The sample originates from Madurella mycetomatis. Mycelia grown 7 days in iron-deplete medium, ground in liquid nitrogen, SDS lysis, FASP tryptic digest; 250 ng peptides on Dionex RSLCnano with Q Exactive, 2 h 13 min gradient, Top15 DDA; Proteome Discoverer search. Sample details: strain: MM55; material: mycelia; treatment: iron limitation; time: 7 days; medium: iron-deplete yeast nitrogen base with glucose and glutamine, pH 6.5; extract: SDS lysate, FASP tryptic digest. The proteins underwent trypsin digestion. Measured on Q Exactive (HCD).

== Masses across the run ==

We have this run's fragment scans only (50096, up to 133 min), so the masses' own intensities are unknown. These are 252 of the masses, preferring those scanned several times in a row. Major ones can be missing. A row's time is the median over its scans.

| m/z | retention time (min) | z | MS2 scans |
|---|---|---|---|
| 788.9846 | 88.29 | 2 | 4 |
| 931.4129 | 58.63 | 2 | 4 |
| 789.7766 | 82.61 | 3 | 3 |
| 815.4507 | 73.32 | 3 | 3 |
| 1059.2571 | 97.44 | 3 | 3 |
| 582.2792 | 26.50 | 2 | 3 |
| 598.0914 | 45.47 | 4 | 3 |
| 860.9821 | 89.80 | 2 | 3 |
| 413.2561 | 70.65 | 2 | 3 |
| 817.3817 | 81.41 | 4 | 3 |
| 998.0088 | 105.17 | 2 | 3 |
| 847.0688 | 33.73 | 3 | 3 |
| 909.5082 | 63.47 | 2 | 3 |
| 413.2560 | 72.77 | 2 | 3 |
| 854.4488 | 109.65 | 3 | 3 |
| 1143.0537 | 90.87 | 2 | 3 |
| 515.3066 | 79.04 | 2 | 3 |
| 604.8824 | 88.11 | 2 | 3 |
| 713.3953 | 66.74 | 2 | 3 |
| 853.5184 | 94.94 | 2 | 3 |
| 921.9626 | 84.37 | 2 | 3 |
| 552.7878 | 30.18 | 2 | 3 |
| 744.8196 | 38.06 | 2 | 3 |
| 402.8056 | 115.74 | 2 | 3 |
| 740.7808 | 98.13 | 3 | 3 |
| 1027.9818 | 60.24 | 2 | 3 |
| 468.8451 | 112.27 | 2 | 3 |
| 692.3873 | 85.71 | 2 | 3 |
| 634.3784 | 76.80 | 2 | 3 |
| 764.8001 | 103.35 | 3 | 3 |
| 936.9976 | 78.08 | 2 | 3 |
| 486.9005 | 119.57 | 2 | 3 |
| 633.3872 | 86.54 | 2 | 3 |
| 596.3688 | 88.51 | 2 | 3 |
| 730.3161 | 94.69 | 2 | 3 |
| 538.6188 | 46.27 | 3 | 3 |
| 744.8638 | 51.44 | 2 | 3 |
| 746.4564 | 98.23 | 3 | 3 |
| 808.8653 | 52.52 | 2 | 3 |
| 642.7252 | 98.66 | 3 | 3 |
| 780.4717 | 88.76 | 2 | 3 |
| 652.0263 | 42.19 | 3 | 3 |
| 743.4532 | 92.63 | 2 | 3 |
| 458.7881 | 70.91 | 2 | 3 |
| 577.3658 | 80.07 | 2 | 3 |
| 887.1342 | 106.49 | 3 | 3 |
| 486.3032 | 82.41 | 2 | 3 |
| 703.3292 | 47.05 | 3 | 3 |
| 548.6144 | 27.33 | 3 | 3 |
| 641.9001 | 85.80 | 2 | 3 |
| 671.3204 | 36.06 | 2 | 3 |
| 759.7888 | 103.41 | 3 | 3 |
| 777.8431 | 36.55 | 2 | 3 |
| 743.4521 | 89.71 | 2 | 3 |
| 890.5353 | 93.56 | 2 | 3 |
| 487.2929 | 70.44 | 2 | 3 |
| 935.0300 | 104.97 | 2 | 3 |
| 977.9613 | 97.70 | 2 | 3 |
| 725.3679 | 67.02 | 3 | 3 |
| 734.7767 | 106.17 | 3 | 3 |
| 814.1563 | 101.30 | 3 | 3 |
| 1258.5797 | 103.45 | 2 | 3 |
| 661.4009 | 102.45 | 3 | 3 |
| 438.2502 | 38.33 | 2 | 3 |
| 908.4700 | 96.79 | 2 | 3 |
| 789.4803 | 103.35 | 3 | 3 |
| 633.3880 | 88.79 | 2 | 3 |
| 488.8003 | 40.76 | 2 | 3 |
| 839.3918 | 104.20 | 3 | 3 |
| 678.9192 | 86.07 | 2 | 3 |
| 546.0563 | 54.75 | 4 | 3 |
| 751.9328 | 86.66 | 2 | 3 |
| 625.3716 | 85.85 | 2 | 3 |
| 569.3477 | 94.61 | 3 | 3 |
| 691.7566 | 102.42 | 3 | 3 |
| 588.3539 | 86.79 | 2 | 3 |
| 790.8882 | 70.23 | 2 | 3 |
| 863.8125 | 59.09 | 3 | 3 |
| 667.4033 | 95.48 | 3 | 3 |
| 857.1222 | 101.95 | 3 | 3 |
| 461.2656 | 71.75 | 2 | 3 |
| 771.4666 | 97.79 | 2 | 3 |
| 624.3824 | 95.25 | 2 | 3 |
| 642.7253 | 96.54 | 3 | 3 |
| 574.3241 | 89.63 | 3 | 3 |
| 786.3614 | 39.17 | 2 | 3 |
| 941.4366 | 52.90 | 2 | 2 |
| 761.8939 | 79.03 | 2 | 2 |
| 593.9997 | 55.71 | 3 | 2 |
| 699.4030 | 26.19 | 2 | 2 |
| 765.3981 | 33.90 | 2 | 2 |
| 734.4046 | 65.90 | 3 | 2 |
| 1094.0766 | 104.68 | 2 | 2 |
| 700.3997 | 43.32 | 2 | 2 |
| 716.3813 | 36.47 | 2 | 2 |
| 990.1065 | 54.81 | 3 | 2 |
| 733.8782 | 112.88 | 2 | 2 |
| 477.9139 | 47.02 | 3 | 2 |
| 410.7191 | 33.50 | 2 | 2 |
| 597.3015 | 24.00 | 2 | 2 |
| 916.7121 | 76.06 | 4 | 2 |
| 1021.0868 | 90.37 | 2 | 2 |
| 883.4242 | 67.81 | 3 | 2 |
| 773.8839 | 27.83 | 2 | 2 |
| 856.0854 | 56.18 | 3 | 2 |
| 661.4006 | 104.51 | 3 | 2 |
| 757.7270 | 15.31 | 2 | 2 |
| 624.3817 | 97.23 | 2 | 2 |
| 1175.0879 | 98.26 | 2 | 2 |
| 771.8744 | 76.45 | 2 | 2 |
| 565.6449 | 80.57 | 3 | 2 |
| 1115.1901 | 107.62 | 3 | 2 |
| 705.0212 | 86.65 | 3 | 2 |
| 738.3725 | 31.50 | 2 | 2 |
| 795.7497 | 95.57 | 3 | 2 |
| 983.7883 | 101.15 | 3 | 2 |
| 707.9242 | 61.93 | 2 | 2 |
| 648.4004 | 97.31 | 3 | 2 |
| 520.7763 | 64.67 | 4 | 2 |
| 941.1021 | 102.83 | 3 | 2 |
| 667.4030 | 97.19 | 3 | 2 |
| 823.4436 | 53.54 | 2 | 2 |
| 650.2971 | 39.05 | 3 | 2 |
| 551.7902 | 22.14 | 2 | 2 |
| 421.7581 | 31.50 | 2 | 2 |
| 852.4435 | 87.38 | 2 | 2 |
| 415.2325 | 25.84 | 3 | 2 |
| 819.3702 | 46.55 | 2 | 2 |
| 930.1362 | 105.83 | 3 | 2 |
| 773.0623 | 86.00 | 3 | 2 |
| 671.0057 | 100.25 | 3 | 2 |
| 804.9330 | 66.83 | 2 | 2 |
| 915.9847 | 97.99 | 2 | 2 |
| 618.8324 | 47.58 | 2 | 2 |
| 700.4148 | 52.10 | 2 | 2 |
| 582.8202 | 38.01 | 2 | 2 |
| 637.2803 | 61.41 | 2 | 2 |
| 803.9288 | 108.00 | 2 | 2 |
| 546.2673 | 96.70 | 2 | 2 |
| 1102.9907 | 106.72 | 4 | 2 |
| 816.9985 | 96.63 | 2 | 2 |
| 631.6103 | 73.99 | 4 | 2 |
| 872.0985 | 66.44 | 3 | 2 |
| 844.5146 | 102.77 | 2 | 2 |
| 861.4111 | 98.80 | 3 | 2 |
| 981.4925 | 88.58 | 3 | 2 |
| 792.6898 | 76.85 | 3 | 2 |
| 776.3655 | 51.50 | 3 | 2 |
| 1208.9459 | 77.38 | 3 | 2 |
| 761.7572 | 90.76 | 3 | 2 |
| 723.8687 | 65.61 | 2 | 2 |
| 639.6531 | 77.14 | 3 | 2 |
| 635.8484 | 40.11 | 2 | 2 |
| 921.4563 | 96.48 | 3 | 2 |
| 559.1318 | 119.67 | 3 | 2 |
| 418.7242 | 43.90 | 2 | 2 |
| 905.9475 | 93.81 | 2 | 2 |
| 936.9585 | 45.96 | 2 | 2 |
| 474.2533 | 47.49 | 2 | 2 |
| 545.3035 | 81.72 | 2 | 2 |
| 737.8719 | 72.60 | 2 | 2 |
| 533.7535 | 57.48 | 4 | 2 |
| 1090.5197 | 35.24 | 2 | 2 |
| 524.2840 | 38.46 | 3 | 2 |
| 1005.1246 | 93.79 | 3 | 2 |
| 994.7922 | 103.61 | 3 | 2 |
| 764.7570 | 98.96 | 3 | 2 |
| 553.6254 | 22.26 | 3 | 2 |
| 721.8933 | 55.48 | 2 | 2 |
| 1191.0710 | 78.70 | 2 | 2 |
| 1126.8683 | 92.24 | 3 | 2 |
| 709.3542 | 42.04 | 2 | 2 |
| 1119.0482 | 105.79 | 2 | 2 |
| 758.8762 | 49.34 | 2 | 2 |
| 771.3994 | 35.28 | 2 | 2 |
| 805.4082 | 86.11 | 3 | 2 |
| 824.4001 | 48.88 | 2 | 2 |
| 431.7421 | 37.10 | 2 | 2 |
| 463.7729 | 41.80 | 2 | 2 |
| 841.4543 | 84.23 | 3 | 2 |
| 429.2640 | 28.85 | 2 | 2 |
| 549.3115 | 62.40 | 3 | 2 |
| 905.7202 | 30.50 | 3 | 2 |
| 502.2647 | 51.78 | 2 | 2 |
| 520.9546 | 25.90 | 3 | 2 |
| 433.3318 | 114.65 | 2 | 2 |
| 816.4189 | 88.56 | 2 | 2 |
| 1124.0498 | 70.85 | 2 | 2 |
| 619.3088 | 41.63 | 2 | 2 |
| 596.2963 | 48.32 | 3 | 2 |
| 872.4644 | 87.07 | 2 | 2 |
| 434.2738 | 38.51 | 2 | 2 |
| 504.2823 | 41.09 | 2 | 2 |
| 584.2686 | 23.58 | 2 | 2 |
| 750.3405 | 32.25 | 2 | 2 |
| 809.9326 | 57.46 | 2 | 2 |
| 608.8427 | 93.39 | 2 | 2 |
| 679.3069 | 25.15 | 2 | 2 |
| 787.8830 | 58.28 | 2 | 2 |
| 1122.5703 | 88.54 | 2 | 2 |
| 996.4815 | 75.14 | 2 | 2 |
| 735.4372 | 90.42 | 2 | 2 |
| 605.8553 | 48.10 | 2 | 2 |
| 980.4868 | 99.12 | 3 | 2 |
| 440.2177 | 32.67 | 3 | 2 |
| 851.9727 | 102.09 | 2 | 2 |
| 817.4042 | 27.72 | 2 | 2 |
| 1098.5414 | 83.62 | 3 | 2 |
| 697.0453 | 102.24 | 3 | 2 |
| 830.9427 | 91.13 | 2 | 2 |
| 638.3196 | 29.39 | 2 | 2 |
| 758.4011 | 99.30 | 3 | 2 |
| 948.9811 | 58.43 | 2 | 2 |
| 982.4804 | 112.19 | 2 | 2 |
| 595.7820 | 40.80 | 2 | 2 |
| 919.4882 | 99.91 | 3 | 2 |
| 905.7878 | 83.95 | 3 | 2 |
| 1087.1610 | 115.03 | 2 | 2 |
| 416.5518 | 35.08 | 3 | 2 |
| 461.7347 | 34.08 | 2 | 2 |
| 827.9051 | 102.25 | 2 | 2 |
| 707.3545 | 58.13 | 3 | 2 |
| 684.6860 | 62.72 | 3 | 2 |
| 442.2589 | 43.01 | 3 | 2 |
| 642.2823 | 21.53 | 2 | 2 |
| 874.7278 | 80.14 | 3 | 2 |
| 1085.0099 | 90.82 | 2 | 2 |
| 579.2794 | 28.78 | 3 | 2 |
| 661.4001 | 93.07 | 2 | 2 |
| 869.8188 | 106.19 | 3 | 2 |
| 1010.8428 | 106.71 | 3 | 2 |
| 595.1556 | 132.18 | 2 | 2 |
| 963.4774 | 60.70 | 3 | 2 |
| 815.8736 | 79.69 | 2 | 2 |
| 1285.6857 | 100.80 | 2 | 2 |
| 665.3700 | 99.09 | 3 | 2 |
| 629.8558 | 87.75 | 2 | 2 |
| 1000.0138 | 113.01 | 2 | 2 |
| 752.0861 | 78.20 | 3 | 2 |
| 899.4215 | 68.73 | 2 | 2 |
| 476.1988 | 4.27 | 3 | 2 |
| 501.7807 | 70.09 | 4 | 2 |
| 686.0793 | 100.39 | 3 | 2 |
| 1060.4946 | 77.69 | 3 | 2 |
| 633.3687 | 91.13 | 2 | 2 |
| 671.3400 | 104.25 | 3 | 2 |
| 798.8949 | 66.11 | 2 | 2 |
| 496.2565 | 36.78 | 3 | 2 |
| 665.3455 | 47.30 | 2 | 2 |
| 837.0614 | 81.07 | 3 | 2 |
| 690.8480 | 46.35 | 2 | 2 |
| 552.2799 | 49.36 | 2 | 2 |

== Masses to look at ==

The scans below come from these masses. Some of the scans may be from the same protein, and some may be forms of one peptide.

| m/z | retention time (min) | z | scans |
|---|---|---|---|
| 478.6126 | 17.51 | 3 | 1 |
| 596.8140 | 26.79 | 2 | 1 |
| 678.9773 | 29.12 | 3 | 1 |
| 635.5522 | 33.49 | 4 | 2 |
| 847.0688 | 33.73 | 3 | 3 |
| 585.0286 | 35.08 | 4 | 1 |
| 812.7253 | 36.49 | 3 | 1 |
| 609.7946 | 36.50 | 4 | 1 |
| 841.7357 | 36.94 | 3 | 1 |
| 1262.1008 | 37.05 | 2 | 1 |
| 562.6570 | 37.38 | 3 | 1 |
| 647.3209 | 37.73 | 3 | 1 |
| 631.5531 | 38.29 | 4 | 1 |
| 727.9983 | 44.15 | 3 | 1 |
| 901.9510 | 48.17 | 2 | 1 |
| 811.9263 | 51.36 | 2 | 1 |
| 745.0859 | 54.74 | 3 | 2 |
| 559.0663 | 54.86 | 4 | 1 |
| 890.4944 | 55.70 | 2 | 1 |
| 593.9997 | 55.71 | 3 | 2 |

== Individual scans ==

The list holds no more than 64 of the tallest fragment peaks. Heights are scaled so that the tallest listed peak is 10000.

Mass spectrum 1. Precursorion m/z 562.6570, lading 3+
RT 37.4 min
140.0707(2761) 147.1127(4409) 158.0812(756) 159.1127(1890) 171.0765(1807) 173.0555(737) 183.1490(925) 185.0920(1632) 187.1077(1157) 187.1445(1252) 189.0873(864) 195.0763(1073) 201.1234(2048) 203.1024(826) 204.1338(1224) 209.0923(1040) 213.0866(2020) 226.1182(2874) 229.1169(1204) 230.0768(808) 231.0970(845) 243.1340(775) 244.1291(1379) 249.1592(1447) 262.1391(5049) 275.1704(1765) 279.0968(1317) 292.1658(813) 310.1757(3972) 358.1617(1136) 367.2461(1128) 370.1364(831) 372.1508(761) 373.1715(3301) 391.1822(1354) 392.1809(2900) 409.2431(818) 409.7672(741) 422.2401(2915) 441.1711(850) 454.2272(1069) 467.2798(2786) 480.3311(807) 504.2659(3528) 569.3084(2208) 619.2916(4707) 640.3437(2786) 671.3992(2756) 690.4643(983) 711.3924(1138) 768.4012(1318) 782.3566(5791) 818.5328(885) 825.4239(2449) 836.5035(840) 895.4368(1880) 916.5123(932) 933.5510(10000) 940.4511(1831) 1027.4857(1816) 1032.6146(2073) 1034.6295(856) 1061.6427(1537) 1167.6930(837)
Peak labels:
147.1127: y(1) +K
310.1757: y(2) +Y
409.2431: y(3) +V
671.3992: y(11)++
1034.6295: b(9)
292.1658: y(2)-H2O
189.0873: a(2)
Leading candidate: TDKPLRLPLQDVYK, probability 0.65

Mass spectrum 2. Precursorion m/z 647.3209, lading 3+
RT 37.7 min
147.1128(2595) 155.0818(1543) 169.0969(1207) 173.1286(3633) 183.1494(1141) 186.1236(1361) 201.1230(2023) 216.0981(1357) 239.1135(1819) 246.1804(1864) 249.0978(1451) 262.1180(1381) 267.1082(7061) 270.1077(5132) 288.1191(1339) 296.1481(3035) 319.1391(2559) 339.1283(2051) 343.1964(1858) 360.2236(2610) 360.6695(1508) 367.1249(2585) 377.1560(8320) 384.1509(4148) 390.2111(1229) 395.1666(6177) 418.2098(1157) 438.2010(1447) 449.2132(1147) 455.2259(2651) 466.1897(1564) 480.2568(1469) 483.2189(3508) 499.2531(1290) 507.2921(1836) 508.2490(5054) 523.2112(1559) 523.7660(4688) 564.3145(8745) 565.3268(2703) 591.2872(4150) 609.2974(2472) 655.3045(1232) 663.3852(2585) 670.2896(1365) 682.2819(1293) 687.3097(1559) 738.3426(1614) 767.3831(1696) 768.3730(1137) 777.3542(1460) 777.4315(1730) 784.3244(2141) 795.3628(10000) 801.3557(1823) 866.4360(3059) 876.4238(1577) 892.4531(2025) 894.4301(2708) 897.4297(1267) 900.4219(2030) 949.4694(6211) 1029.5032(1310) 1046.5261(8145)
Peak labels:
147.1128: y(1) +K
246.1804: y(2) +V
360.2236: y(3) +N
507.2921: y(4) +F
564.3145: y(5) +G
663.3852: y(6) +V
777.4315: y(7) +N
892.4531: y(8) +D
949.4694: y(9) +G
1046.5261: y(10) +P
523.7660: y(10)++
267.1082: b(2) +HE
395.1666: b(3) +Q
508.2490: b(4) +L
609.2974: b(5) +T
738.3426: b(6) +E
795.3628: b(7) +G
894.4301: b(8) +V
897.4297: b(17)++
343.1964: y(3)-NH3
1029.5032: y(10)-NH3
249.0978: b(2)-H2O
377.1560: b(3)-H2O
591.2872: b(5)-H2O
296.1481: b(5)-H2O++
360.6695: b(6)-H2O++
777.3542: b(7)-H2O
876.4238: b(8)-H2O
239.1135: a(2)
480.2568: a(4)
866.4360: a(8)
155.0818: internal PG
262.1180: internal FN
270.1077: internal PGD
288.1191: internal TEG
319.1391: internal GFN
384.1509: internal PGDN
418.2098: internal NVGF
483.2189: internal PGDNV
Leading candidate: HEQLTEGVPGDNVGFNVK, probability 0.99

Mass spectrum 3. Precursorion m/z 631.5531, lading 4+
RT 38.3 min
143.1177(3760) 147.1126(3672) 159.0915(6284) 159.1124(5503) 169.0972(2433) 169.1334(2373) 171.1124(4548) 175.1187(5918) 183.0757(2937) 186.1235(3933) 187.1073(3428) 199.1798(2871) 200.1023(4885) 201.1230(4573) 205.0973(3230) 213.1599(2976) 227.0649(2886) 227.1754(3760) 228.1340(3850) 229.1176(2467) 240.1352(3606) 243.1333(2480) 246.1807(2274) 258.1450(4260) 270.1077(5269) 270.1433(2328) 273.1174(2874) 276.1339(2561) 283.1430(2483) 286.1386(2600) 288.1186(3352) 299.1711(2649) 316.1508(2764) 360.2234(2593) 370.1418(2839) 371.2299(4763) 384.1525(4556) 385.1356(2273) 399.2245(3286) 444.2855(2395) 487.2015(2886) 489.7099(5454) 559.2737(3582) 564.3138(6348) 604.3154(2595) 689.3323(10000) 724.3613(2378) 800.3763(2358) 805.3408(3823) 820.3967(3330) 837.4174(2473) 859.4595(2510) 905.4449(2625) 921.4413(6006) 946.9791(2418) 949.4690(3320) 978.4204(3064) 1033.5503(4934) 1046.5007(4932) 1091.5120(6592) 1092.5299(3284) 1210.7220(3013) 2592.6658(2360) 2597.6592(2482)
Against scan 2, this peptide measures about 583.24 Da heavier. Recurring here: that scan's y(1), y(2), y(3), y(5) and y(9). Moved by the same mass: scan 2's b(3) to 978.4204 (b(8) here), b(4) to 1091.5120 (b(9) here).
Peak labels:
147.1126: y(1) +K
246.1807: y(2) +V
360.2234: y(3) +N
564.3138: y(5) +GF
949.4690: y(9)
837.4174: y(16)++
187.1073: b(2) +SV
316.1508: b(3) +E
978.4204: b(8)
489.7099: b(8)++
1091.5120: b(9) +L
169.0972: b(2)-H2O
159.1124: a(2)
270.1077: internal PGD
286.1386: internal EGV
288.1186: internal TEG
384.1525: internal PGDN
Leading candidate: SVEMHHEQLTEGVPGDNVGFNVK, probability 0.90

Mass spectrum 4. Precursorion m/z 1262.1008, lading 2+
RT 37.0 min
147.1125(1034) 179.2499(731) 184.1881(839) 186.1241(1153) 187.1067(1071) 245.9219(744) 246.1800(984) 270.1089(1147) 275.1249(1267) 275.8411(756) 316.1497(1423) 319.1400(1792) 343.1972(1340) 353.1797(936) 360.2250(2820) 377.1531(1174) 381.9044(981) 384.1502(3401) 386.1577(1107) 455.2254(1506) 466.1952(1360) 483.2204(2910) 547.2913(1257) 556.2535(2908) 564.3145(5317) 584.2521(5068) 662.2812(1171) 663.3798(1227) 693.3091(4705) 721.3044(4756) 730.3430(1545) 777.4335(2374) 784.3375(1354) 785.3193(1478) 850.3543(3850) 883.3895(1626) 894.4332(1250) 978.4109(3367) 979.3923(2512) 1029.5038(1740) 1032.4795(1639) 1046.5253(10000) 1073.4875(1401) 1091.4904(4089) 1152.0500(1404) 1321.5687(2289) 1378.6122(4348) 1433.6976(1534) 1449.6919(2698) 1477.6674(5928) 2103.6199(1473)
The same neutral mass as scan 3, at another charge. The peaks in common include scan 3's b(2), b(3), b(8), b(9), y(1), y(2), y(3) and y(5).
Peak labels:
147.1125: y(1) +K
246.1800: y(2) +V
360.2250: y(3) +N
564.3145: y(5) +GF
663.3798: y(6) +V
777.4335: y(7) +N
1046.5253: y(10) +PGD
187.1067: b(2) +SV
316.1497: b(3) +E
584.2521: b(5) +MH
721.3044: b(6) +H
850.3543: b(7) +E
978.4109: b(8) +Q
1091.4904: b(9) +L
1321.5687: b(11) +TE
1378.6122: b(12) +G
1477.6674: b(13) +V
343.1972: y(3)-NH3
547.2913: y(5)-NH3
1029.5038: y(10)-NH3
1073.4875: b(9)-H2O
730.3430: b(13)-H2O++
556.2535: a(5)
693.3091: a(6)
270.1089: internal PGD
275.1249: internal HH
319.1400: internal GFN
384.1502: internal PGDN
483.2204: internal PGDNV
Leading candidate: SVEMHHEQLTEGVPGDNVGFNVK, probability 0.99

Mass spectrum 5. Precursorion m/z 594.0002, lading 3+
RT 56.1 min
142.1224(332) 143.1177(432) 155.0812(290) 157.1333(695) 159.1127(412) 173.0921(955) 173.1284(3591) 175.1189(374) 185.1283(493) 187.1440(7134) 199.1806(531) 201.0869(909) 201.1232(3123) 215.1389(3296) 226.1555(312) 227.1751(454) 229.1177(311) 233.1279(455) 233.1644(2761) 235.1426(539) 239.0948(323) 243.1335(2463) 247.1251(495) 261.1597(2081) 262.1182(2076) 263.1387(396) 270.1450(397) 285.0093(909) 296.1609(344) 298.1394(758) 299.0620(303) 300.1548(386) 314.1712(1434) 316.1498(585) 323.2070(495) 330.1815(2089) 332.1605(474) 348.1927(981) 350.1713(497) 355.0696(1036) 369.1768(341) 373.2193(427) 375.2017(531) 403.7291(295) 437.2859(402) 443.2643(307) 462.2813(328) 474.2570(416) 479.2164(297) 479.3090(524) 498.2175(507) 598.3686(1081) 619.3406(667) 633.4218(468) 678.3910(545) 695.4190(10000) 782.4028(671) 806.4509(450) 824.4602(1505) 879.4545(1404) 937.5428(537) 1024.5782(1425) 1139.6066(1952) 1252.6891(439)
Peak labels:
373.2193: y(3) +RPT
598.3686: y(5) +PK
695.4190: y(6) +P
824.4602: y(7) +E
937.5428: y(8) +I
1024.5782: y(9) +S
1139.6066: y(10) +D
1252.6891: y(11) +I
215.1389: b(2) +TL
678.3910: y(6)-NH3
806.4509: y(7)-H2O
403.7291: y(7)-H2O++
187.1440: a(2)
157.1333: internal AI-CO
173.0921: internal EA-CO
173.1284: internal SI-CO
185.1283: internal AI
199.1806: internal LL-CO
201.0869: internal EA
201.1232: internal SI
226.1555: internal PK
227.1751: internal LL
229.1177: internal ID
243.1335: internal LE
296.1609: internal LEA-H2O
298.1394: internal IDS-H2O
300.1548: internal AID
314.1712: internal LEA
316.1498: internal IDS
323.2070: internal PPK
479.3090: internal PPKR
Leading candidate: TLLEAIDSIEPPKRPT, probability 0.99

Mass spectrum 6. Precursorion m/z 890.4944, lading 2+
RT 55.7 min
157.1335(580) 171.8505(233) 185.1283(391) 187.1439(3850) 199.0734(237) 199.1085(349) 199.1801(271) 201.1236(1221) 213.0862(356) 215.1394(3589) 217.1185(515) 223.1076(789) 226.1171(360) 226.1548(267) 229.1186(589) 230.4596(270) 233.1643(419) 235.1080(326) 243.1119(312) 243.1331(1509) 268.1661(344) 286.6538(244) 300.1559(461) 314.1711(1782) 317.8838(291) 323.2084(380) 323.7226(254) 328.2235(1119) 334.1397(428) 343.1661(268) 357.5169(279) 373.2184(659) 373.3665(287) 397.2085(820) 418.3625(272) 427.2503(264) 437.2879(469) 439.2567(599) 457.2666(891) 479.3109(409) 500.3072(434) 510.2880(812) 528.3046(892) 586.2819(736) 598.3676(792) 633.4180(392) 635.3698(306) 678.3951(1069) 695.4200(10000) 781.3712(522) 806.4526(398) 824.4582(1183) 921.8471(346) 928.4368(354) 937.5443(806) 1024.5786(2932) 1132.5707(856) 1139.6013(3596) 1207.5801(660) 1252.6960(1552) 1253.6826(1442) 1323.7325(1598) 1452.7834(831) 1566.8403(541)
Same neutral mass as scan 5, in a different charge state and at about the same time. Shared peaks include that scan's y(3), y(5), y(6), y(7), y(8), y(9), y(10) and y(11).
Peak labels:
217.1185: y(2) +PT
373.2184: y(3) +R
598.3676: y(5) +PK
695.4200: y(6) +P
824.4582: y(7) +E
937.5443: y(8) +I
1024.5786: y(9) +S
1139.6013: y(10) +D
1252.6960: y(11) +I
1323.7325: y(12) +A
1452.7834: y(13) +E
215.1394: b(2) +TL
328.2235: b(3) +L
457.2666: b(4) +E
528.3046: b(5) +A
199.1085: y(2)-H2O
678.3951: y(6)-NH3
806.4526: y(7)-H2O
439.2567: b(4)-H2O
510.2880: b(5)-H2O
187.1439: a(2)
500.3072: a(5)
157.1335: internal AI-CO
185.1283: internal AI
201.1236: internal SI
226.1548: internal PK
229.1186: internal ID
243.1331: internal LE
300.1559: internal AID
314.1711: internal LEA
323.2084: internal PPK
479.3109: internal PPKR
Leading candidate: TLLEAIDSIEPPKRPT, probability 0.99

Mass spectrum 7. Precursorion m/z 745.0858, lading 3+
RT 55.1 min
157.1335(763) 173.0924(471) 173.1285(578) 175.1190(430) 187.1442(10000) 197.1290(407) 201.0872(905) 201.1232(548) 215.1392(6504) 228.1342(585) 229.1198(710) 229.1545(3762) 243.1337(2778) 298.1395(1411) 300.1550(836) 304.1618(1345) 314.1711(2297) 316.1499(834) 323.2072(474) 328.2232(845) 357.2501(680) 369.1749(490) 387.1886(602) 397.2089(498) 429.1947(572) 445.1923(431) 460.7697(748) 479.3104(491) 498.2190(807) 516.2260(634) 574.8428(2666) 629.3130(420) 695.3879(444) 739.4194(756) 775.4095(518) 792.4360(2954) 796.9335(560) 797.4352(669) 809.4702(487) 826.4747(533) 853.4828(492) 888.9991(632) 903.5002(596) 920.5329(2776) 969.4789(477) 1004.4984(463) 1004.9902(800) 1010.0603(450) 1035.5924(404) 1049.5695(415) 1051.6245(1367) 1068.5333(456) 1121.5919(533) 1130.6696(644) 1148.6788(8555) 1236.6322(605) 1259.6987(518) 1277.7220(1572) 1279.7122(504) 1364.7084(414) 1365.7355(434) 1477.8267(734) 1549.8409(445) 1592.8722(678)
Relative to scan 5, this peptide measures about 453.26 Da heavier. Shared peaks include that scan's b(2). Shifted by that mass: scan 5's y(3) to 826.4747 (y(7) here), y(5) to 1051.6245 (y(9) here), y(6) to 1148.6788 (y(10) here), y(7) to 1277.7220 (y(11) here), y(9) to 1477.8267 (y(13) here).
Peak labels:
229.1545: y(2) +PL
357.2501: y(3) +K
826.4747: y(7)
1051.6245: y(9) +PK
1148.6788: y(10) +P
574.8428: y(10)++
1277.7220: y(11) +E
1477.8267: y(13) +SI
739.4194: y(13)++
1592.8722: y(14) +D
796.9335: y(14)++
853.4828: y(15)++ +I
888.9991: y(16)++ +A
1010.0603: y(18)++ +LE
215.1392: b(2) +TL
328.2232: b(3) +L
1130.6696: y(10)-H2O
197.1290: b(2)-H2O
695.3879: b(13)-H2O++
187.1442: a(2)
173.0924: internal EA-CO
173.1285: internal SI-CO
201.0872: internal EA
201.1232: internal SI
229.1198: internal ID
243.1337: internal LE
298.1395: internal IDS-H2O
300.1550: internal AID
314.1711: internal LEA
316.1499: internal IDS
323.2072: internal PPK
387.1886: internal AIDS
429.1947: internal EAID
445.1923: internal DSIE
479.3104: internal PPKR
797.4352: y(14)++ 13C
Leading candidate: TLLEAIDSIEPPKRPTDKPL, probability 0.99

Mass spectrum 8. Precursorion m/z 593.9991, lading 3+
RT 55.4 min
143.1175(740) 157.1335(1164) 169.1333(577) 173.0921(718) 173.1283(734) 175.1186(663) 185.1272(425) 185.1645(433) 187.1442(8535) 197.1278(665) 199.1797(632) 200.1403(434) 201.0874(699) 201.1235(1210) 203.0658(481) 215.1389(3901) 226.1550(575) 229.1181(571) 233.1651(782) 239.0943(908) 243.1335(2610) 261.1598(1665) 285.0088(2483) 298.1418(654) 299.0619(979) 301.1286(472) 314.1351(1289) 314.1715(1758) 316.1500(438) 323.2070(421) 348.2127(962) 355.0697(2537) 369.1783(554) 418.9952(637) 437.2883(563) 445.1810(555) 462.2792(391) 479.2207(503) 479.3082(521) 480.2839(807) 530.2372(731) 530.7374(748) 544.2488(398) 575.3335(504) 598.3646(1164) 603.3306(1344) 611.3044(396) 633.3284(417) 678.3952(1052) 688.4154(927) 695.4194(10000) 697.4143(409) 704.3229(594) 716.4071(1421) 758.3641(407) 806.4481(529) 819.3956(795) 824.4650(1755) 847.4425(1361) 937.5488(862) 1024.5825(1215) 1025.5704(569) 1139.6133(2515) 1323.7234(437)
Same neutral mass as scan 6, at another charge and at about the same time. Shared peaks include scan 6's b(2), y(5), y(6), y(7), y(8), y(9), y(10) and y(12).
Peak labels:
598.3646: y(5)
695.4194: y(6) +P
348.2127: y(6)++
824.4650: y(7) +E
937.5488: y(8) +I
1024.5825: y(9) +S
1139.6133: y(10) +D
1323.7234: y(12) +AI
215.1389: b(2) +TL
678.3952: y(6)-NH3
806.4481: y(7)-H2O
197.1278: b(2)-H2O
187.1442: a(2)
157.1335: internal AI-CO
173.0921: internal EA-CO
173.1283: internal SI-CO
185.1272: internal AI
201.0874: internal EA
201.1235: internal SI
203.0658: internal DS
226.1550: internal PK
229.1181: internal ID
243.1335: internal LE
298.1418: internal IDS-H2O
314.1715: internal LEA
316.1500: internal IDS
323.2070: internal PPK
479.3082: internal PPKR
Leading candidate: TLLEAIDSIEPPKRPT, probability 0.99

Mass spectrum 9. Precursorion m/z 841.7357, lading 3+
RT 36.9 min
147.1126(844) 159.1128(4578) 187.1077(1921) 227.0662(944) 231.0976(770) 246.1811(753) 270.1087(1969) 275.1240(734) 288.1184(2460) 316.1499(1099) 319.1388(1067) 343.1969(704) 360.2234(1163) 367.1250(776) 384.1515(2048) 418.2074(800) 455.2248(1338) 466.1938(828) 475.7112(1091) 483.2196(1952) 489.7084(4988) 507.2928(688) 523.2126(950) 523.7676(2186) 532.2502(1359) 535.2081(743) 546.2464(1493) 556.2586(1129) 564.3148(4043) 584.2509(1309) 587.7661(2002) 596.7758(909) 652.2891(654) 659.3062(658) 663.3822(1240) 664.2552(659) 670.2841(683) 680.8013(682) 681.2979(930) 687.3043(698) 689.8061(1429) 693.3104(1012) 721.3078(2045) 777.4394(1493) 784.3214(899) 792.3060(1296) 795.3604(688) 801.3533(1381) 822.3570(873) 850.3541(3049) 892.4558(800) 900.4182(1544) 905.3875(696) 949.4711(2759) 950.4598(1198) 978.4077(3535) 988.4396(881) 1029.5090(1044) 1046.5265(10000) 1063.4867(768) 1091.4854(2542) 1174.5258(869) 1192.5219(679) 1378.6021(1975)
Same neutral mass as scan 4, in a different charge state and at about the same time. Recurring here: scan 4's b(9), b(12), y(1), y(2), y(3), y(5), y(6) and y(10).
Peak labels:
147.1126: y(1) +K
246.1811: y(2) +V
360.2234: y(3) +N
507.2928: y(4) +F
564.3148: y(5) +G
663.3822: y(6) +V
892.4558: y(8) +DN
949.4711: y(9) +G
1046.5265: y(10) +P
523.7676: y(10)++
187.1077: b(2) +SV
316.1499: b(3) +E
584.2509: b(5) +MH
721.3078: b(6) +H
850.3541: b(7) +E
978.4077: b(8) +Q
489.7084: b(8)++
1091.4854: b(9) +L
546.2464: b(9)++
596.7758: b(10)++ +T
1378.6021: b(12) +EG
689.8061: b(12)++
343.1969: y(3)-NH3
1029.5090: y(10)-NH3
1174.5258: b(10)-H2O
587.7661: b(10)-H2O++
652.2891: b(11)-H2O++
680.8013: b(12)-H2O++
681.2979: b(12)-NH3++
159.1128: a(2)
556.2586: a(5)
693.3104: a(6)
822.3570: a(7)
231.0976: internal TE
270.1087: internal PGD
275.1240: internal HH
288.1184: internal TEG
319.1388: internal GFN
384.1515: internal PGDN
418.2074: internal NVGF
483.2196: internal PGDNV
535.2081: internal EMHH
Leading candidate: SVEMHHEQLTEGVPGDNVGFNVK, probability 0.99

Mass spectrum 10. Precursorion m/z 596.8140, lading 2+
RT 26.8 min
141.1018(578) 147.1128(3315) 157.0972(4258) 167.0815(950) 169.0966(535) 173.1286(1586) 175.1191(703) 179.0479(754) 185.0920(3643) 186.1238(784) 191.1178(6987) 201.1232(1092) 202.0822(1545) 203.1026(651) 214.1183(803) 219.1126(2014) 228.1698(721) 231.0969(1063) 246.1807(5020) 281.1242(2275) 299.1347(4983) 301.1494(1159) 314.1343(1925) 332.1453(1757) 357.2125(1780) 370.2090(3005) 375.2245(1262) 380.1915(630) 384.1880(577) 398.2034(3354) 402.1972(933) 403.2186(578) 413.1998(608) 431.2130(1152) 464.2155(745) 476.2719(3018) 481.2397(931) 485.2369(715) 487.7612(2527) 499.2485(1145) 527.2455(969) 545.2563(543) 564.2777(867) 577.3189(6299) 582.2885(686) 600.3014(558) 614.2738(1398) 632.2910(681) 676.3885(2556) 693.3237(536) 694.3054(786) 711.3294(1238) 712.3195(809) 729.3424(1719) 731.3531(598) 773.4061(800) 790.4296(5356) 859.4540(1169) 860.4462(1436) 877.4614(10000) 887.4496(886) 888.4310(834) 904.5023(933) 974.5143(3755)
Peak labels:
147.1128: y(1) +K
246.1807: y(2) +V
375.2245: y(3) +E
476.2719: y(4) +T
577.3189: y(5) +T
676.3885: y(6) +V
790.4296: y(7) +N
877.4614: y(8) +S
974.5143: y(9) +P
487.7612: y(9)++
219.1126: b(2) +FA
228.1698: y(2)-H2O
357.2125: y(3)-H2O
773.4061: y(7)-NH3
859.4540: y(8)-H2O
191.1178: a(2)
141.1018: internal AP-CO
157.0972: internal PS-CO
167.0815: internal PS-H2O
169.0966: internal AP
173.1286: internal VT-CO
185.0920: internal PS
186.1238: internal NV-CO
201.1232: internal VT
202.0822: internal SN
203.1026: internal TT
214.1183: internal NV
231.0969: internal TE
281.1242: internal PSN-H2O
299.1347: internal PSN
301.1494: internal SNV
314.1343: internal TTE-H2O
332.1453: internal TTE
398.2034: internal PSNV
402.1972: internal SNVT
431.2130: internal VTTE
499.2485: internal PSNVT
600.3014: internal PSNVTT
Leading candidate: FAPSNVTTEVK, probability 0.99

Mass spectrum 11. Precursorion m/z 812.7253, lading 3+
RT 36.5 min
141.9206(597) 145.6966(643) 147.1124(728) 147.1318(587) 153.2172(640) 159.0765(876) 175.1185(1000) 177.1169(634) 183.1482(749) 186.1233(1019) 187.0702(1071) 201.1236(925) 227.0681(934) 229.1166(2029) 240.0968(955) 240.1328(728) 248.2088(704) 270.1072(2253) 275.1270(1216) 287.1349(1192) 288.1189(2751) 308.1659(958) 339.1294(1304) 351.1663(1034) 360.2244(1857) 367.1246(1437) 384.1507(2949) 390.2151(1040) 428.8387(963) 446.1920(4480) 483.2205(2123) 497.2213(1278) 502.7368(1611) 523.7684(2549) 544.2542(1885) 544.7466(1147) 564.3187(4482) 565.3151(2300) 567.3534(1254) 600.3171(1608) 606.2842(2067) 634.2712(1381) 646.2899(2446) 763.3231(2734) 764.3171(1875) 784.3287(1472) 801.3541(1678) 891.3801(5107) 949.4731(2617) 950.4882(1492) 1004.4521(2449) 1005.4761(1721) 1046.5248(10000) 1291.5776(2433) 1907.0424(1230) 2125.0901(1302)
Relative to scan 3, this peptide measures about 87.03 Da lighter. The peaks in common include that scan's y(1), y(3), y(5) and y(9). Moved by the same mass, divided by the ion's charge: that scan's b(3) to 229.1166 (b(2) here), b(8) to 891.3801 (b(7) here), b(8)++ to 446.1920 (b(7)++ here).
Peak labels:
147.1124: y(1) +K
360.2244: y(3) +NV
564.3187: y(5) +GF
949.4731: y(9)
1046.5248: y(10) +P
523.7684: y(10)++
229.1166: b(2) +VE
497.2213: b(4) +MH
634.2712: b(5) +H
763.3231: b(6) +E
891.3801: b(7) +Q
446.1920: b(7)++
1004.4521: b(8) +L
502.7368: b(8)++
1291.5776: b(11) +TEG
646.2899: b(11)++
544.2542: b(9)-H2O++
544.7466: b(9)-NH3++
201.1236: a(2)
606.2842: a(5)
159.0765: internal EG-CO
187.0702: internal EG
270.1072: internal PGD
275.1270: internal HH
288.1189: internal TEG
384.1507: internal PGDN
483.2205: internal PGDNV
Leading candidate: VEMHHEQLTEGVPGDNVGFNVK, probability 0.99

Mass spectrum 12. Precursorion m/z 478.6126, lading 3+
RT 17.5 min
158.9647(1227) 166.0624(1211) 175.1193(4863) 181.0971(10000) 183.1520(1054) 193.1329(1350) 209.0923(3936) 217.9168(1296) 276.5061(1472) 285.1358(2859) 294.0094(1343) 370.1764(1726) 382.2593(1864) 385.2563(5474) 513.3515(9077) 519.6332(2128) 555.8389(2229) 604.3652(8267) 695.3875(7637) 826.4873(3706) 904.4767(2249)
Peak labels:
175.1193: y(1) +R
385.2563: y(3) +PL
193.1329: y(3)++
513.3515: y(4) +K
826.4873: y(7) +PTD
555.8389: y(9)++ +KR
604.3652: y(10)++ +P
209.0923: b(2)-H2O
382.2593: internal PKR
695.3875: internal PKRPTD
Leading candidate: EPPKRPTDKPLR, probability 0.99

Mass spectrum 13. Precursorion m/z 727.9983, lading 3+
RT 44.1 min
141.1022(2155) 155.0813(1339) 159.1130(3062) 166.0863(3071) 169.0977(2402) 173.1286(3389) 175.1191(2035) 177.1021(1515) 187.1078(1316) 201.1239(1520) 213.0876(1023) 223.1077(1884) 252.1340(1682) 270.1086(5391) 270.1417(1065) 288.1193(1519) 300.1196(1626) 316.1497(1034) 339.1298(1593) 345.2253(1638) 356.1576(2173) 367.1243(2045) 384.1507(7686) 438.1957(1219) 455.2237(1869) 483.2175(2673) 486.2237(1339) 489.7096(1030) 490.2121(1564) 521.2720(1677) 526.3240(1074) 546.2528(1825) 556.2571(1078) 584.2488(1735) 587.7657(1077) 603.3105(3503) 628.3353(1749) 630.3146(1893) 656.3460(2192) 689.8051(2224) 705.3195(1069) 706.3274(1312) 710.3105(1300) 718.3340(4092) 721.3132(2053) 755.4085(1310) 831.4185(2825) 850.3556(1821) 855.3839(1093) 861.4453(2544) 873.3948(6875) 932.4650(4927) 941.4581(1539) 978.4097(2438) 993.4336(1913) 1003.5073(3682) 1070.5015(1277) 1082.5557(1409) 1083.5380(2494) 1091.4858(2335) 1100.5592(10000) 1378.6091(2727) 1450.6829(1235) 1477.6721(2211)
Against scan 3, the neutral mass is about 341.21 Da lighter. Recurring here: that scan's b(2), b(3), b(8) and b(8)++. Moved by the same mass: that scan's y(5) to 223.1077 (y(2) here).
Peak labels:
166.0863: y(1) +F
223.1077: y(2) +G
705.3195: y(7)
187.1078: b(2) +SV
316.1497: b(3) +E
584.2488: b(5) +MH
721.3132: b(6) +H
850.3556: b(7) +E
978.4097: b(8) +Q
489.7096: b(8)++
1091.4858: b(9) +L
546.2528: b(9)++
1378.6091: b(12) +TEG
689.8051: b(12)++
1477.6721: b(13) +V
169.0977: b(2)-H2O
587.7657: b(10)-H2O++
159.1130: a(2)
556.2571: a(5)
270.1086: internal PGD
288.1193: internal TEG
384.1507: internal PGDN
483.2175: internal PGDNV
Leading candidate: SVEMHHEQLTEGVPGDNVGF, probability 0.99

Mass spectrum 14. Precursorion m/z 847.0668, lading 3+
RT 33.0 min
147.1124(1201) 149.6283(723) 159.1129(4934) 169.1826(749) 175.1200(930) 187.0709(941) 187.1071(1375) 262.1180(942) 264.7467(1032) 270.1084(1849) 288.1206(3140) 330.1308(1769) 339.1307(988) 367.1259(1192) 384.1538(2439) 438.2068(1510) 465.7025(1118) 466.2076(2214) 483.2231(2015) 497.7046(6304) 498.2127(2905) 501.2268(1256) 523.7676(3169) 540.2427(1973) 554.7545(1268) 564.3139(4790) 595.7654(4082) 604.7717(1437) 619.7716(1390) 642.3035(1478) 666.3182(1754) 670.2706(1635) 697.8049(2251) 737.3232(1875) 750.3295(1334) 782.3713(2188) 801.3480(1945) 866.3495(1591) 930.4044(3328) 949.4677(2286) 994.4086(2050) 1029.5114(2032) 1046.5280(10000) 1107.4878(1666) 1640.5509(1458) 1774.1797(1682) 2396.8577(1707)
Compared with scan 4, this peptide measures about 15.99 Da heavier. Recurring here: that scan's b(2), y(1), y(5) and y(10). Moved by the same mass: scan 4's b(7) to 866.3495, b(8) to 994.4086, b(9) to 1107.4878.
Peak labels:
147.1124: y(1) +K
564.3139: y(5)
949.4677: y(9)
1046.5280: y(10) +P
523.7676: y(10)++
187.1071: b(2) +SV
866.3495: b(7)
994.4086: b(8) +Q
497.7046: b(8)++
1107.4878: b(9) +L
604.7717: b(10)++ +T
697.8049: b(12)++ +EG
1029.5114: y(10)-NH3
595.7654: b(10)-H2O++
930.4044: b(17)-NH3++
159.1129: a(2)
187.0709: internal EG
262.1180: internal FN
270.1084: internal PGD
288.1206: internal TEG
384.1538: internal PGDN
483.2231: internal PGDNV
540.2427: internal PGDNVG
Leading candidate: SVEM[Oxidation]HHEQLTEGVPGDNVGFNVK, probability 0.90

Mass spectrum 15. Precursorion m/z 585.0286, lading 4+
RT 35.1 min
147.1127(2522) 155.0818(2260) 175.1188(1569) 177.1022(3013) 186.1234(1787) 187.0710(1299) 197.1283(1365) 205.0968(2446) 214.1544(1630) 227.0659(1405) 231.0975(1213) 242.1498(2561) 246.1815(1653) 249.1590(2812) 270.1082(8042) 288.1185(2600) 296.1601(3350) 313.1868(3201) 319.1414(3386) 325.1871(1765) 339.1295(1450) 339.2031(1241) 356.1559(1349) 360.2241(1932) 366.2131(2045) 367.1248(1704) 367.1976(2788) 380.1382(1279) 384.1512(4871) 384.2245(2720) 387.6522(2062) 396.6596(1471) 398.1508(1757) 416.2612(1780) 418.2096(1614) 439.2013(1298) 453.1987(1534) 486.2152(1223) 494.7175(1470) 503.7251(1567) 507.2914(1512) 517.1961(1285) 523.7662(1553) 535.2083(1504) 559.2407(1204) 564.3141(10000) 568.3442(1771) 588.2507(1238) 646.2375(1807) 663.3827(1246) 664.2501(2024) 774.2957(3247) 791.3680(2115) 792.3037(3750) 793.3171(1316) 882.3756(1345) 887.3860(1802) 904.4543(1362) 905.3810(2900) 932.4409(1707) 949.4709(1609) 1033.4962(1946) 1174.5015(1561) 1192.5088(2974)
Against scan 11, this peptide measures about 99.07 Da lighter. The peaks in common include scan 11's y(1), y(3), y(5), y(9) and y(10)++. Shifted by that mass, divided by the ion's charge: scan 11's b(4) to 398.1508 (b(3) here), b(5) to 535.2083 (b(4) here), b(6) to 664.2501 (b(5) here), b(7) to 792.3037 (b(6) here), b(7)++ to 396.6596 (b(6)++ here).
Peak labels:
147.1127: y(1) +K
246.1815: y(2) +V
360.2241: y(3) +N
507.2914: y(4) +F
564.3141: y(5) +G
663.3827: y(6) +V
949.4709: y(9) +GDN
523.7662: y(10)++ +P
398.1508: b(3) +EMH
535.2083: b(4) +H
664.2501: b(5) +E
792.3037: b(6) +Q
396.6596: b(6)++
905.3810: b(7) +L
453.1987: b(7)++
503.7251: b(8)++ +T
1192.5088: b(10) +EG
887.3860: b(16)++
932.4409: y(9)-NH3
380.1382: b(3)-H2O
517.1961: b(4)-H2O
646.2375: b(5)-H2O
774.2957: b(6)-H2O
387.6522: b(6)-H2O++
494.7175: b(8)-H2O++
559.2407: b(9)-H2O++
1174.5015: b(10)-H2O
588.2507: b(10)-NH3++
155.0818: internal PG
177.1022: internal GF-CO
187.0710: internal EG
197.1283: internal VP
205.0968: internal GF
214.1544: internal QL-CO
231.0975: internal TE
242.1498: internal QL
270.1082: internal PGD
288.1185: internal TEG
319.1414: internal GFN
384.1512: internal PGDN
418.2096: internal NVGF
Leading candidate: EMHHEQLTEGVPGDNVGFNVK, probability 0.99

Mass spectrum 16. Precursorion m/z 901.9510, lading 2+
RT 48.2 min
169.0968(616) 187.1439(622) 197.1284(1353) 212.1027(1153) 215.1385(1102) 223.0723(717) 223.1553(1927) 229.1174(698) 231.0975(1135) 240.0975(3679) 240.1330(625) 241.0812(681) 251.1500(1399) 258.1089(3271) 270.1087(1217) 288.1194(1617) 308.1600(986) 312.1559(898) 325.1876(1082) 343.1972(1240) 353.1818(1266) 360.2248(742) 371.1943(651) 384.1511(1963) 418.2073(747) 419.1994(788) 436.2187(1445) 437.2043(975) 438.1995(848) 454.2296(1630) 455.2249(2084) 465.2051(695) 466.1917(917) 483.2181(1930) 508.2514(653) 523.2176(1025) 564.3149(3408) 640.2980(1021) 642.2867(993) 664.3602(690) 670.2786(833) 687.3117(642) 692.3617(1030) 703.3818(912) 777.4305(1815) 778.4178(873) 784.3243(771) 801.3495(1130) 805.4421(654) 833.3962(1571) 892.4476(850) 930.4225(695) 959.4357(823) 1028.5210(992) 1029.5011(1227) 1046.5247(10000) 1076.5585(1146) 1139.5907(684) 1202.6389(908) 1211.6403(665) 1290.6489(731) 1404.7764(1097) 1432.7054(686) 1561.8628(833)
Against scan 2, the neutral mass is about 137.05 Da lighter. The peaks in common include that scan's y(3), y(5), y(7), y(8) and y(10). Shifted by that mass: scan 2's b(3) to 258.1089 (b(2) here), b(4) to 371.1943 (b(3) here).
Peak labels:
360.2248: y(3) +NVK
564.3149: y(5) +GF
777.4305: y(7) +NV
892.4476: y(8) +D
1046.5247: y(10) +PG
1202.6389: y(12) +GV
1432.7054: y(14) +TE
258.1089: b(2) +EQ
371.1943: b(3) +L
1028.5210: y(10)-H2O
1029.5011: y(10)-NH3
240.0975: b(2)-H2O
241.0812: b(2)-NH3
353.1818: b(3)-H2O
454.2296: b(4)-H2O
640.2980: b(6)-H2O
343.1972: a(3)
187.1439: internal LT-CO
197.1284: internal VP
215.1385: internal LT
231.0975: internal TE
270.1087: internal PGD
288.1194: internal TEG
384.1511: internal PGDN
418.2073: internal NVGF
483.2181: internal PGDNV
Leading candidate: EQLTEGVPGDNVGFNVK, probability 0.99

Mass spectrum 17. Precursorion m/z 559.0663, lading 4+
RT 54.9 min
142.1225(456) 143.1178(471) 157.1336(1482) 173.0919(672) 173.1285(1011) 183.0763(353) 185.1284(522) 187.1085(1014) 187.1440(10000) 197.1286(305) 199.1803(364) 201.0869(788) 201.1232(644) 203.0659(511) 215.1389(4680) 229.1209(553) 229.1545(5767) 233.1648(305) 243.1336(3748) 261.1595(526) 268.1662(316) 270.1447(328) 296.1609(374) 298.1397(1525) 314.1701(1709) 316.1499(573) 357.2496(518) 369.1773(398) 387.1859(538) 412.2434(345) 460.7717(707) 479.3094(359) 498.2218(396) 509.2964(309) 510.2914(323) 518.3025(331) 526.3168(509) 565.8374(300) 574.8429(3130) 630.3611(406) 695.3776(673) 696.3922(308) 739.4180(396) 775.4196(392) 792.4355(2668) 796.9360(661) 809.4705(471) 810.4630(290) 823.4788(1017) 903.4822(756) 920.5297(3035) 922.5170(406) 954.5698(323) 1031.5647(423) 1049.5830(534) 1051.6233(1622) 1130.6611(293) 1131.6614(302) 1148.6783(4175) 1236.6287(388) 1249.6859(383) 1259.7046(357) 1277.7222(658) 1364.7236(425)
The same neutral mass as scan 7, in a different charge state and at about the same time. Recurring here: that scan's y(2), y(3), y(9), y(10), y(10)++, y(11), y(13)++ and y(14)++.
Peak labels:
229.1545: y(2) +PL
357.2496: y(3) +K
954.5698: y(8)
1051.6233: y(9) +P
526.3168: y(9)++
1148.6783: y(10) +P
574.8429: y(10)++
1277.7222: y(11) +E
739.4180: y(13)++ +SI
796.9360: y(14)++ +D
215.1389: b(2) +TL
1130.6611: y(10)-H2O
1131.6614: y(10)-NH3
565.8374: y(10)-H2O++
1259.7046: y(11)-H2O
630.3611: y(11)-H2O++
197.1286: b(2)-H2O
510.2914: b(5)-H2O
695.3776: b(13)-H2O++
187.1440: a(2)
157.1336: internal AI-CO
173.0919: internal EA-CO
173.1285: internal SI-CO
183.0763: internal EA-H2O
185.1284: internal AI
201.0869: internal EA
201.1232: internal SI
203.0659: internal DS
243.1336: internal LE
296.1609: internal LEA-H2O
298.1397: internal IDS-H2O
314.1701: internal LEA
316.1499: internal IDS
387.1859: internal AIDS
479.3094: internal PPKR
Leading candidate: TLLEAIDSIEPPKRPTDKPL, probability 0.90

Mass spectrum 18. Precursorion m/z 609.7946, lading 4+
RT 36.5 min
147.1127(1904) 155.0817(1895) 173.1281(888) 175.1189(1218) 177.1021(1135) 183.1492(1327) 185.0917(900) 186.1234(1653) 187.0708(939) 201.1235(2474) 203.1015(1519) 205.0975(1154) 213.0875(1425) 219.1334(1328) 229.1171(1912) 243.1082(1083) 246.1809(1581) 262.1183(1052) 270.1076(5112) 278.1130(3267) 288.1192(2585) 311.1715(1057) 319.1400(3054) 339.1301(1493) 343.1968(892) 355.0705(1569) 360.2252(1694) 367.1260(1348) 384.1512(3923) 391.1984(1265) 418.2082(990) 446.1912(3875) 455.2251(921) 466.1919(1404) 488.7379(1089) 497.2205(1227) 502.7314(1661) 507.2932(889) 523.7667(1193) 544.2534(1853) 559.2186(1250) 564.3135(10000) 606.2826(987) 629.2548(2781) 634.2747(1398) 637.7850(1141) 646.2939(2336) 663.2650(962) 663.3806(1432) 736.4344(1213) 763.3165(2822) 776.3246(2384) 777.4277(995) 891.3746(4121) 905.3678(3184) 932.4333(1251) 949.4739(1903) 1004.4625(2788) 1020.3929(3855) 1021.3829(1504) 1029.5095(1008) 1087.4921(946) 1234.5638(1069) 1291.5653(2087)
Same neutral mass as scan 11, at another charge and at about the same time. The peaks in common include that scan's b(8)++, b(11), b(11)++, y(1), y(3), y(5), y(9) and y(10)++.
Peak labels:
147.1127: y(1) +K
246.1809: y(2) +V
360.2252: y(3) +N
507.2932: y(4) +F
564.3135: y(5) +G
663.3806: y(6) +V
777.4277: y(7) +N
949.4739: y(9) +GD
523.7667: y(10)++ +P
229.1171: b(2) +VE
497.2205: b(4) +MH
634.2747: b(5) +H
763.3165: b(6) +E
891.3746: b(7) +Q
446.1912: b(7)++
1004.4625: b(8) +L
502.7314: b(8)++
1234.5638: b(10) +TE
1291.5653: b(11) +G
646.2939: b(11)++
343.1968: y(3)-NH3
932.4333: y(9)-NH3
1029.5095: y(10)-NH3
1087.4921: b(9)-H2O
544.2534: b(9)-H2O++
637.7850: b(11)-NH3++
201.1235: a(2)
606.2826: a(5)
155.0817: internal PG
177.1021: internal GF-CO
187.0708: internal EG
205.0975: internal GF
262.1183: internal FN
270.1076: internal PGD
288.1192: internal TEG
311.1715: internal GVPG
319.1400: internal GFN
384.1512: internal PGDN
418.2082: internal NVGF
Leading candidate: VEMHHEQLTEGVPGDNVGFNVK, probability 0.99

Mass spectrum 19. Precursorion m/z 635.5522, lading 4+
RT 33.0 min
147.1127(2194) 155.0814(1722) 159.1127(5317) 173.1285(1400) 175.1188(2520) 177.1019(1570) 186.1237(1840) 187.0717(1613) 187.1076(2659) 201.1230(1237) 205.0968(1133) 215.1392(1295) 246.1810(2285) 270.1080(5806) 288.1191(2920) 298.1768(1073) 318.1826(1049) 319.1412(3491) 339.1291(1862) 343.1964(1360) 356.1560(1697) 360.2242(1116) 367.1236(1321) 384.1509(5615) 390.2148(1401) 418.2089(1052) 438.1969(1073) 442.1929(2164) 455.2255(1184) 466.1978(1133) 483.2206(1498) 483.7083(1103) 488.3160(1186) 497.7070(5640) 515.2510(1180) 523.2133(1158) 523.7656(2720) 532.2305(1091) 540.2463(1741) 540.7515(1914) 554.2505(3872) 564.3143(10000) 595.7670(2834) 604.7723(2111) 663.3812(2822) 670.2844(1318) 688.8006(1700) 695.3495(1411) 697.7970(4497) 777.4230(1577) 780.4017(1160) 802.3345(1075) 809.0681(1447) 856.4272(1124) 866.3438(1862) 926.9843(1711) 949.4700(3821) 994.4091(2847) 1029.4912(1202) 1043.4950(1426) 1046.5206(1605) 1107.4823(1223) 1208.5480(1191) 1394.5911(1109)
Same neutral mass as scan 14, in a different charge state and at about the same time. Shared peaks include that scan's b(9), b(10)++, b(12)++, y(1), y(5), y(9), y(10) and y(10)++.
Peak labels:
147.1127: y(1) +K
246.1810: y(2) +V
360.2242: y(3) +N
564.3143: y(5) +GF
663.3812: y(6) +V
777.4230: y(7) +N
949.4700: y(9) +GD
1046.5206: y(10) +P
523.7656: y(10)++
187.1076: b(2) +SV
866.3438: b(7)
994.4091: b(8) +Q
497.7070: b(8)++
1107.4823: b(9) +L
554.2505: b(9)++
1208.5480: b(10) +T
604.7723: b(10)++
1394.5911: b(12) +EG
697.7970: b(12)++
343.1964: y(3)-NH3
1029.4912: y(10)-NH3
515.2510: y(10)-NH3++
1043.4950: b(9)-CH4SO
595.7670: b(10)-H2O++
688.8006: b(12)-H2O++
159.1127: a(2)
155.0814: internal PG
177.1019: internal GF-CO
187.0717: internal EG
205.0968: internal GF
215.1392: internal LT
270.1080: internal PGD
288.1191: internal TEG
319.1412: internal GFN
384.1509: internal PGDN
418.2089: internal NVGF
483.2206: internal PGDNV
Leading candidate: SVEM[Oxidation]HHEQLTEGVPGDNVGFNVK, probability 0.98

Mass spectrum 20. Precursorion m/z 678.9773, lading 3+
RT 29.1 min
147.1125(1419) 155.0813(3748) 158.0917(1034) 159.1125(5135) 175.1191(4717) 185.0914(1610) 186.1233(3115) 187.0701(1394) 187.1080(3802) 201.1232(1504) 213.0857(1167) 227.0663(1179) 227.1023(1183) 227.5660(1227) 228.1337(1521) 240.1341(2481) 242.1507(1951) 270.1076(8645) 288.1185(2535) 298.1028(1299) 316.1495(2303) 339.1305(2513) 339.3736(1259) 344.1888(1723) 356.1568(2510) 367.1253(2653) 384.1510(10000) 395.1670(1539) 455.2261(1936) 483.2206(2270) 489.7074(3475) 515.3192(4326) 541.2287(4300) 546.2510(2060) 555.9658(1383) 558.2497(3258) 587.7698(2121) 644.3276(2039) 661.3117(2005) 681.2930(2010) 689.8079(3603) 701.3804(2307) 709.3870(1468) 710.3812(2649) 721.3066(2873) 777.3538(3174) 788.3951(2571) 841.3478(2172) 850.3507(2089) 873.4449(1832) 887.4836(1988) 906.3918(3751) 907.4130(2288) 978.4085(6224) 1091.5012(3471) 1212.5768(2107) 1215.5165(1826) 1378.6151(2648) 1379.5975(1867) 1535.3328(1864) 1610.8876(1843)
Compared with scan 13, the neutral mass is about 147.06 Da lighter. The peaks in common include scan 13's b(6), b(7), b(8), b(8)++, b(9), b(9)++, b(12) and b(12)++. Shifted by that mass: scan 13's y(7) to 558.2497 (y(6) here).
Peak labels:
558.2497: y(6)
187.1080: b(2) +SV
316.1495: b(3) +E
721.3066: b(6) +MHH
850.3507: b(7) +E
978.4085: b(8) +Q
489.7074: b(8)++
1091.5012: b(9) +L
546.2510: b(9)++
1378.6151: b(12) +TEG
689.8079: b(12)++
541.2287: y(6)-NH3
587.7698: b(10)-H2O++
681.2930: b(12)-NH3++
159.1125: a(2)
270.1076: internal PGD
288.1185: internal TEG
384.1510: internal PGDN
395.1670: internal HEQ
483.2206: internal PGDNV
Leading candidate: SVEMHHEQLTEGVPGDNVG, probability 0.90

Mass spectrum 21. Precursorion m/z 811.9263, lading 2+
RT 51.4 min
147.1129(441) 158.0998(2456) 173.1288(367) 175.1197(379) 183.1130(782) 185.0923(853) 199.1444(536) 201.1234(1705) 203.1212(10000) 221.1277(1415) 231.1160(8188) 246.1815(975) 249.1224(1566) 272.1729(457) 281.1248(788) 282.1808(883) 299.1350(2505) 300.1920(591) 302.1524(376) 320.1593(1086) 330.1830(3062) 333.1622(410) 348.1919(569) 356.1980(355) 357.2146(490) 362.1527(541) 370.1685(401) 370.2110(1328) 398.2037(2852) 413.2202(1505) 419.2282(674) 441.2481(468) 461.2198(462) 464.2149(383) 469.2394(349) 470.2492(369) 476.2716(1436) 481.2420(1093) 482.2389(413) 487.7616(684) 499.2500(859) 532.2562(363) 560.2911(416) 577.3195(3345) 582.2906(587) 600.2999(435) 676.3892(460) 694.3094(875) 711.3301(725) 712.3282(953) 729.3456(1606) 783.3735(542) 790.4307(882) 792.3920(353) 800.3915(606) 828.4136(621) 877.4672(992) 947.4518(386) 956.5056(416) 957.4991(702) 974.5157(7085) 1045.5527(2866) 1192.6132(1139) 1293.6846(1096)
Compared with scan 10, this peptide measures about 430.22 Da heavier. Recurring here: that scan's y(2), y(4), y(5), y(6), y(7), y(8), y(9) and y(9)++.
Peak labels:
147.1129: y(1) +K
246.1815: y(2) +V
476.2716: y(4) +TE
577.3195: y(5) +T
676.3892: y(6) +V
790.4307: y(7) +N
877.4672: y(8) +S
974.5157: y(9) +P
487.7616: y(9)++
1045.5527: y(10) +A
1192.6132: y(11) +F
231.1160: b(2) +MV
330.1830: b(3) +V
357.2146: y(3)-H2O
956.5056: y(9)-H2O
413.2202: b(4)-H2O
560.2911: b(5)-H2O
203.1212: a(2)
173.1288: internal VT-CO
183.1130: internal VT-H2O
185.0923: internal PS
199.1444: internal VV
201.1234: internal VT
221.1277: internal TF-CO
249.1224: internal TF
281.1248: internal PSN-H2O
282.1808: internal VVT-H2O
299.1350: internal PSN
300.1920: internal VVT
302.1524: internal TFA-H2O
320.1593: internal TFA
348.1919: internal VTF
398.2037: internal PSNV
419.2282: internal VTFA
499.2500: internal PSNVT
600.2999: internal PSNVTT
Leading candidate: MVVTFAPSNVTTEVK, probability 0.99

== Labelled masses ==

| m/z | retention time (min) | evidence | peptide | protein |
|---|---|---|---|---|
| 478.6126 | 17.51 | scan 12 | EPPKRPTDKPLR | Elongation factor 1-alpha (A0A6B9ESN0) |
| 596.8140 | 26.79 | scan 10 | FAPSNVTTEVK | Elongation factor 1-alpha (A0A6B9ESN0) |
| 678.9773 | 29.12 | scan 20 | SVEMHHEQLTEGVPGDNVG | Elongation factor 1-alpha (A0A6B9ESN0) |
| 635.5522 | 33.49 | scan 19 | SVEM[Oxidation]HHEQLTEGVPGDNVGFNVK | Elongation factor 1-alpha (A0A6B9ESN0) |
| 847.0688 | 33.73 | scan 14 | SVEM[Oxidation]HHEQLTEGVPGDNVGFNVK | Elongation factor 1-alpha (A0A6B9ESN0) |
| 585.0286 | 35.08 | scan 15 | EMHHEQLTEGVPGDNVGFNVK | Elongation factor 1-alpha (A0A6B9ESN0) |
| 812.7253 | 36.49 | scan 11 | VEMHHEQLTEGVPGDNVGFNVK | Elongation factor 1-alpha (A0A6B9ESN0) |
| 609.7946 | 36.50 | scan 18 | VEMHHEQLTEGVPGDNVGFNVK | Elongation factor 1-alpha (A0A6B9ESN0) |
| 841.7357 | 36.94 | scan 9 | SVEMHHEQLTEGVPGDNVGFNVK | Elongation factor 1-alpha (A0A6B9ESN0) |
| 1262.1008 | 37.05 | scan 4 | SVEMHHEQLTEGVPGDNVGFNVK | Elongation factor 1-alpha (A0A6B9ESN0) |
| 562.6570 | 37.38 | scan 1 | TDKPLRLPLQDVYK (uncertain) | Elongation factor 1-alpha (A0A6B9ESN0), if the peptide is right |
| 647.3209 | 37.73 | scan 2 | HEQLTEGVPGDNVGFNVK | Elongation factor 1-alpha (A0A6B9ESN0) |
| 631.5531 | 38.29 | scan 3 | SVEMHHEQLTEGVPGDNVGFNVK | Elongation factor 1-alpha (A0A6B9ESN0) |
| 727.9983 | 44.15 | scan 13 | SVEMHHEQLTEGVPGDNVGF | Elongation factor 1-alpha (A0A6B9ESN0) |
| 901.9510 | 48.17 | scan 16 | EQLTEGVPGDNVGFNVK | Elongation factor 1-alpha (A0A6B9ESN0) |
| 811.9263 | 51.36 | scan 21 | MVVTFAPSNVTTEVK | Elongation factor 1-alpha (A0A6B9ESN0) |
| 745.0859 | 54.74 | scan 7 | TLLEAIDSIEPPKRPTDKPL | Elongation factor 1-alpha (A0A6B9ESN0) |
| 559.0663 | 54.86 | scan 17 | TLLEAIDSIEPPKRPTDKPL | Elongation factor 1-alpha (A0A6B9ESN0) |
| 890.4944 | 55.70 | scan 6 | TLLEAIDSIEPPKRPT | Elongation factor 1-alpha (A0A6B9ESN0) |
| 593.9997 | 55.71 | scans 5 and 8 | TLLEAIDSIEPPKRPT | Elongation factor 1-alpha (A0A6B9ESN0) |

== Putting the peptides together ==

- Scans 2, 3, 4, 5, 6, 7, 8, 9, 10, 11, 12, 13, 14, 15, 16, 17, 18, 19, 20 and 21: 12 peptides of Elongation factor 1-alpha (A0A6B9ESN0). These scans cover residues 181-201 and 230-267 of its 367 residues. Scan 1 may belong here too.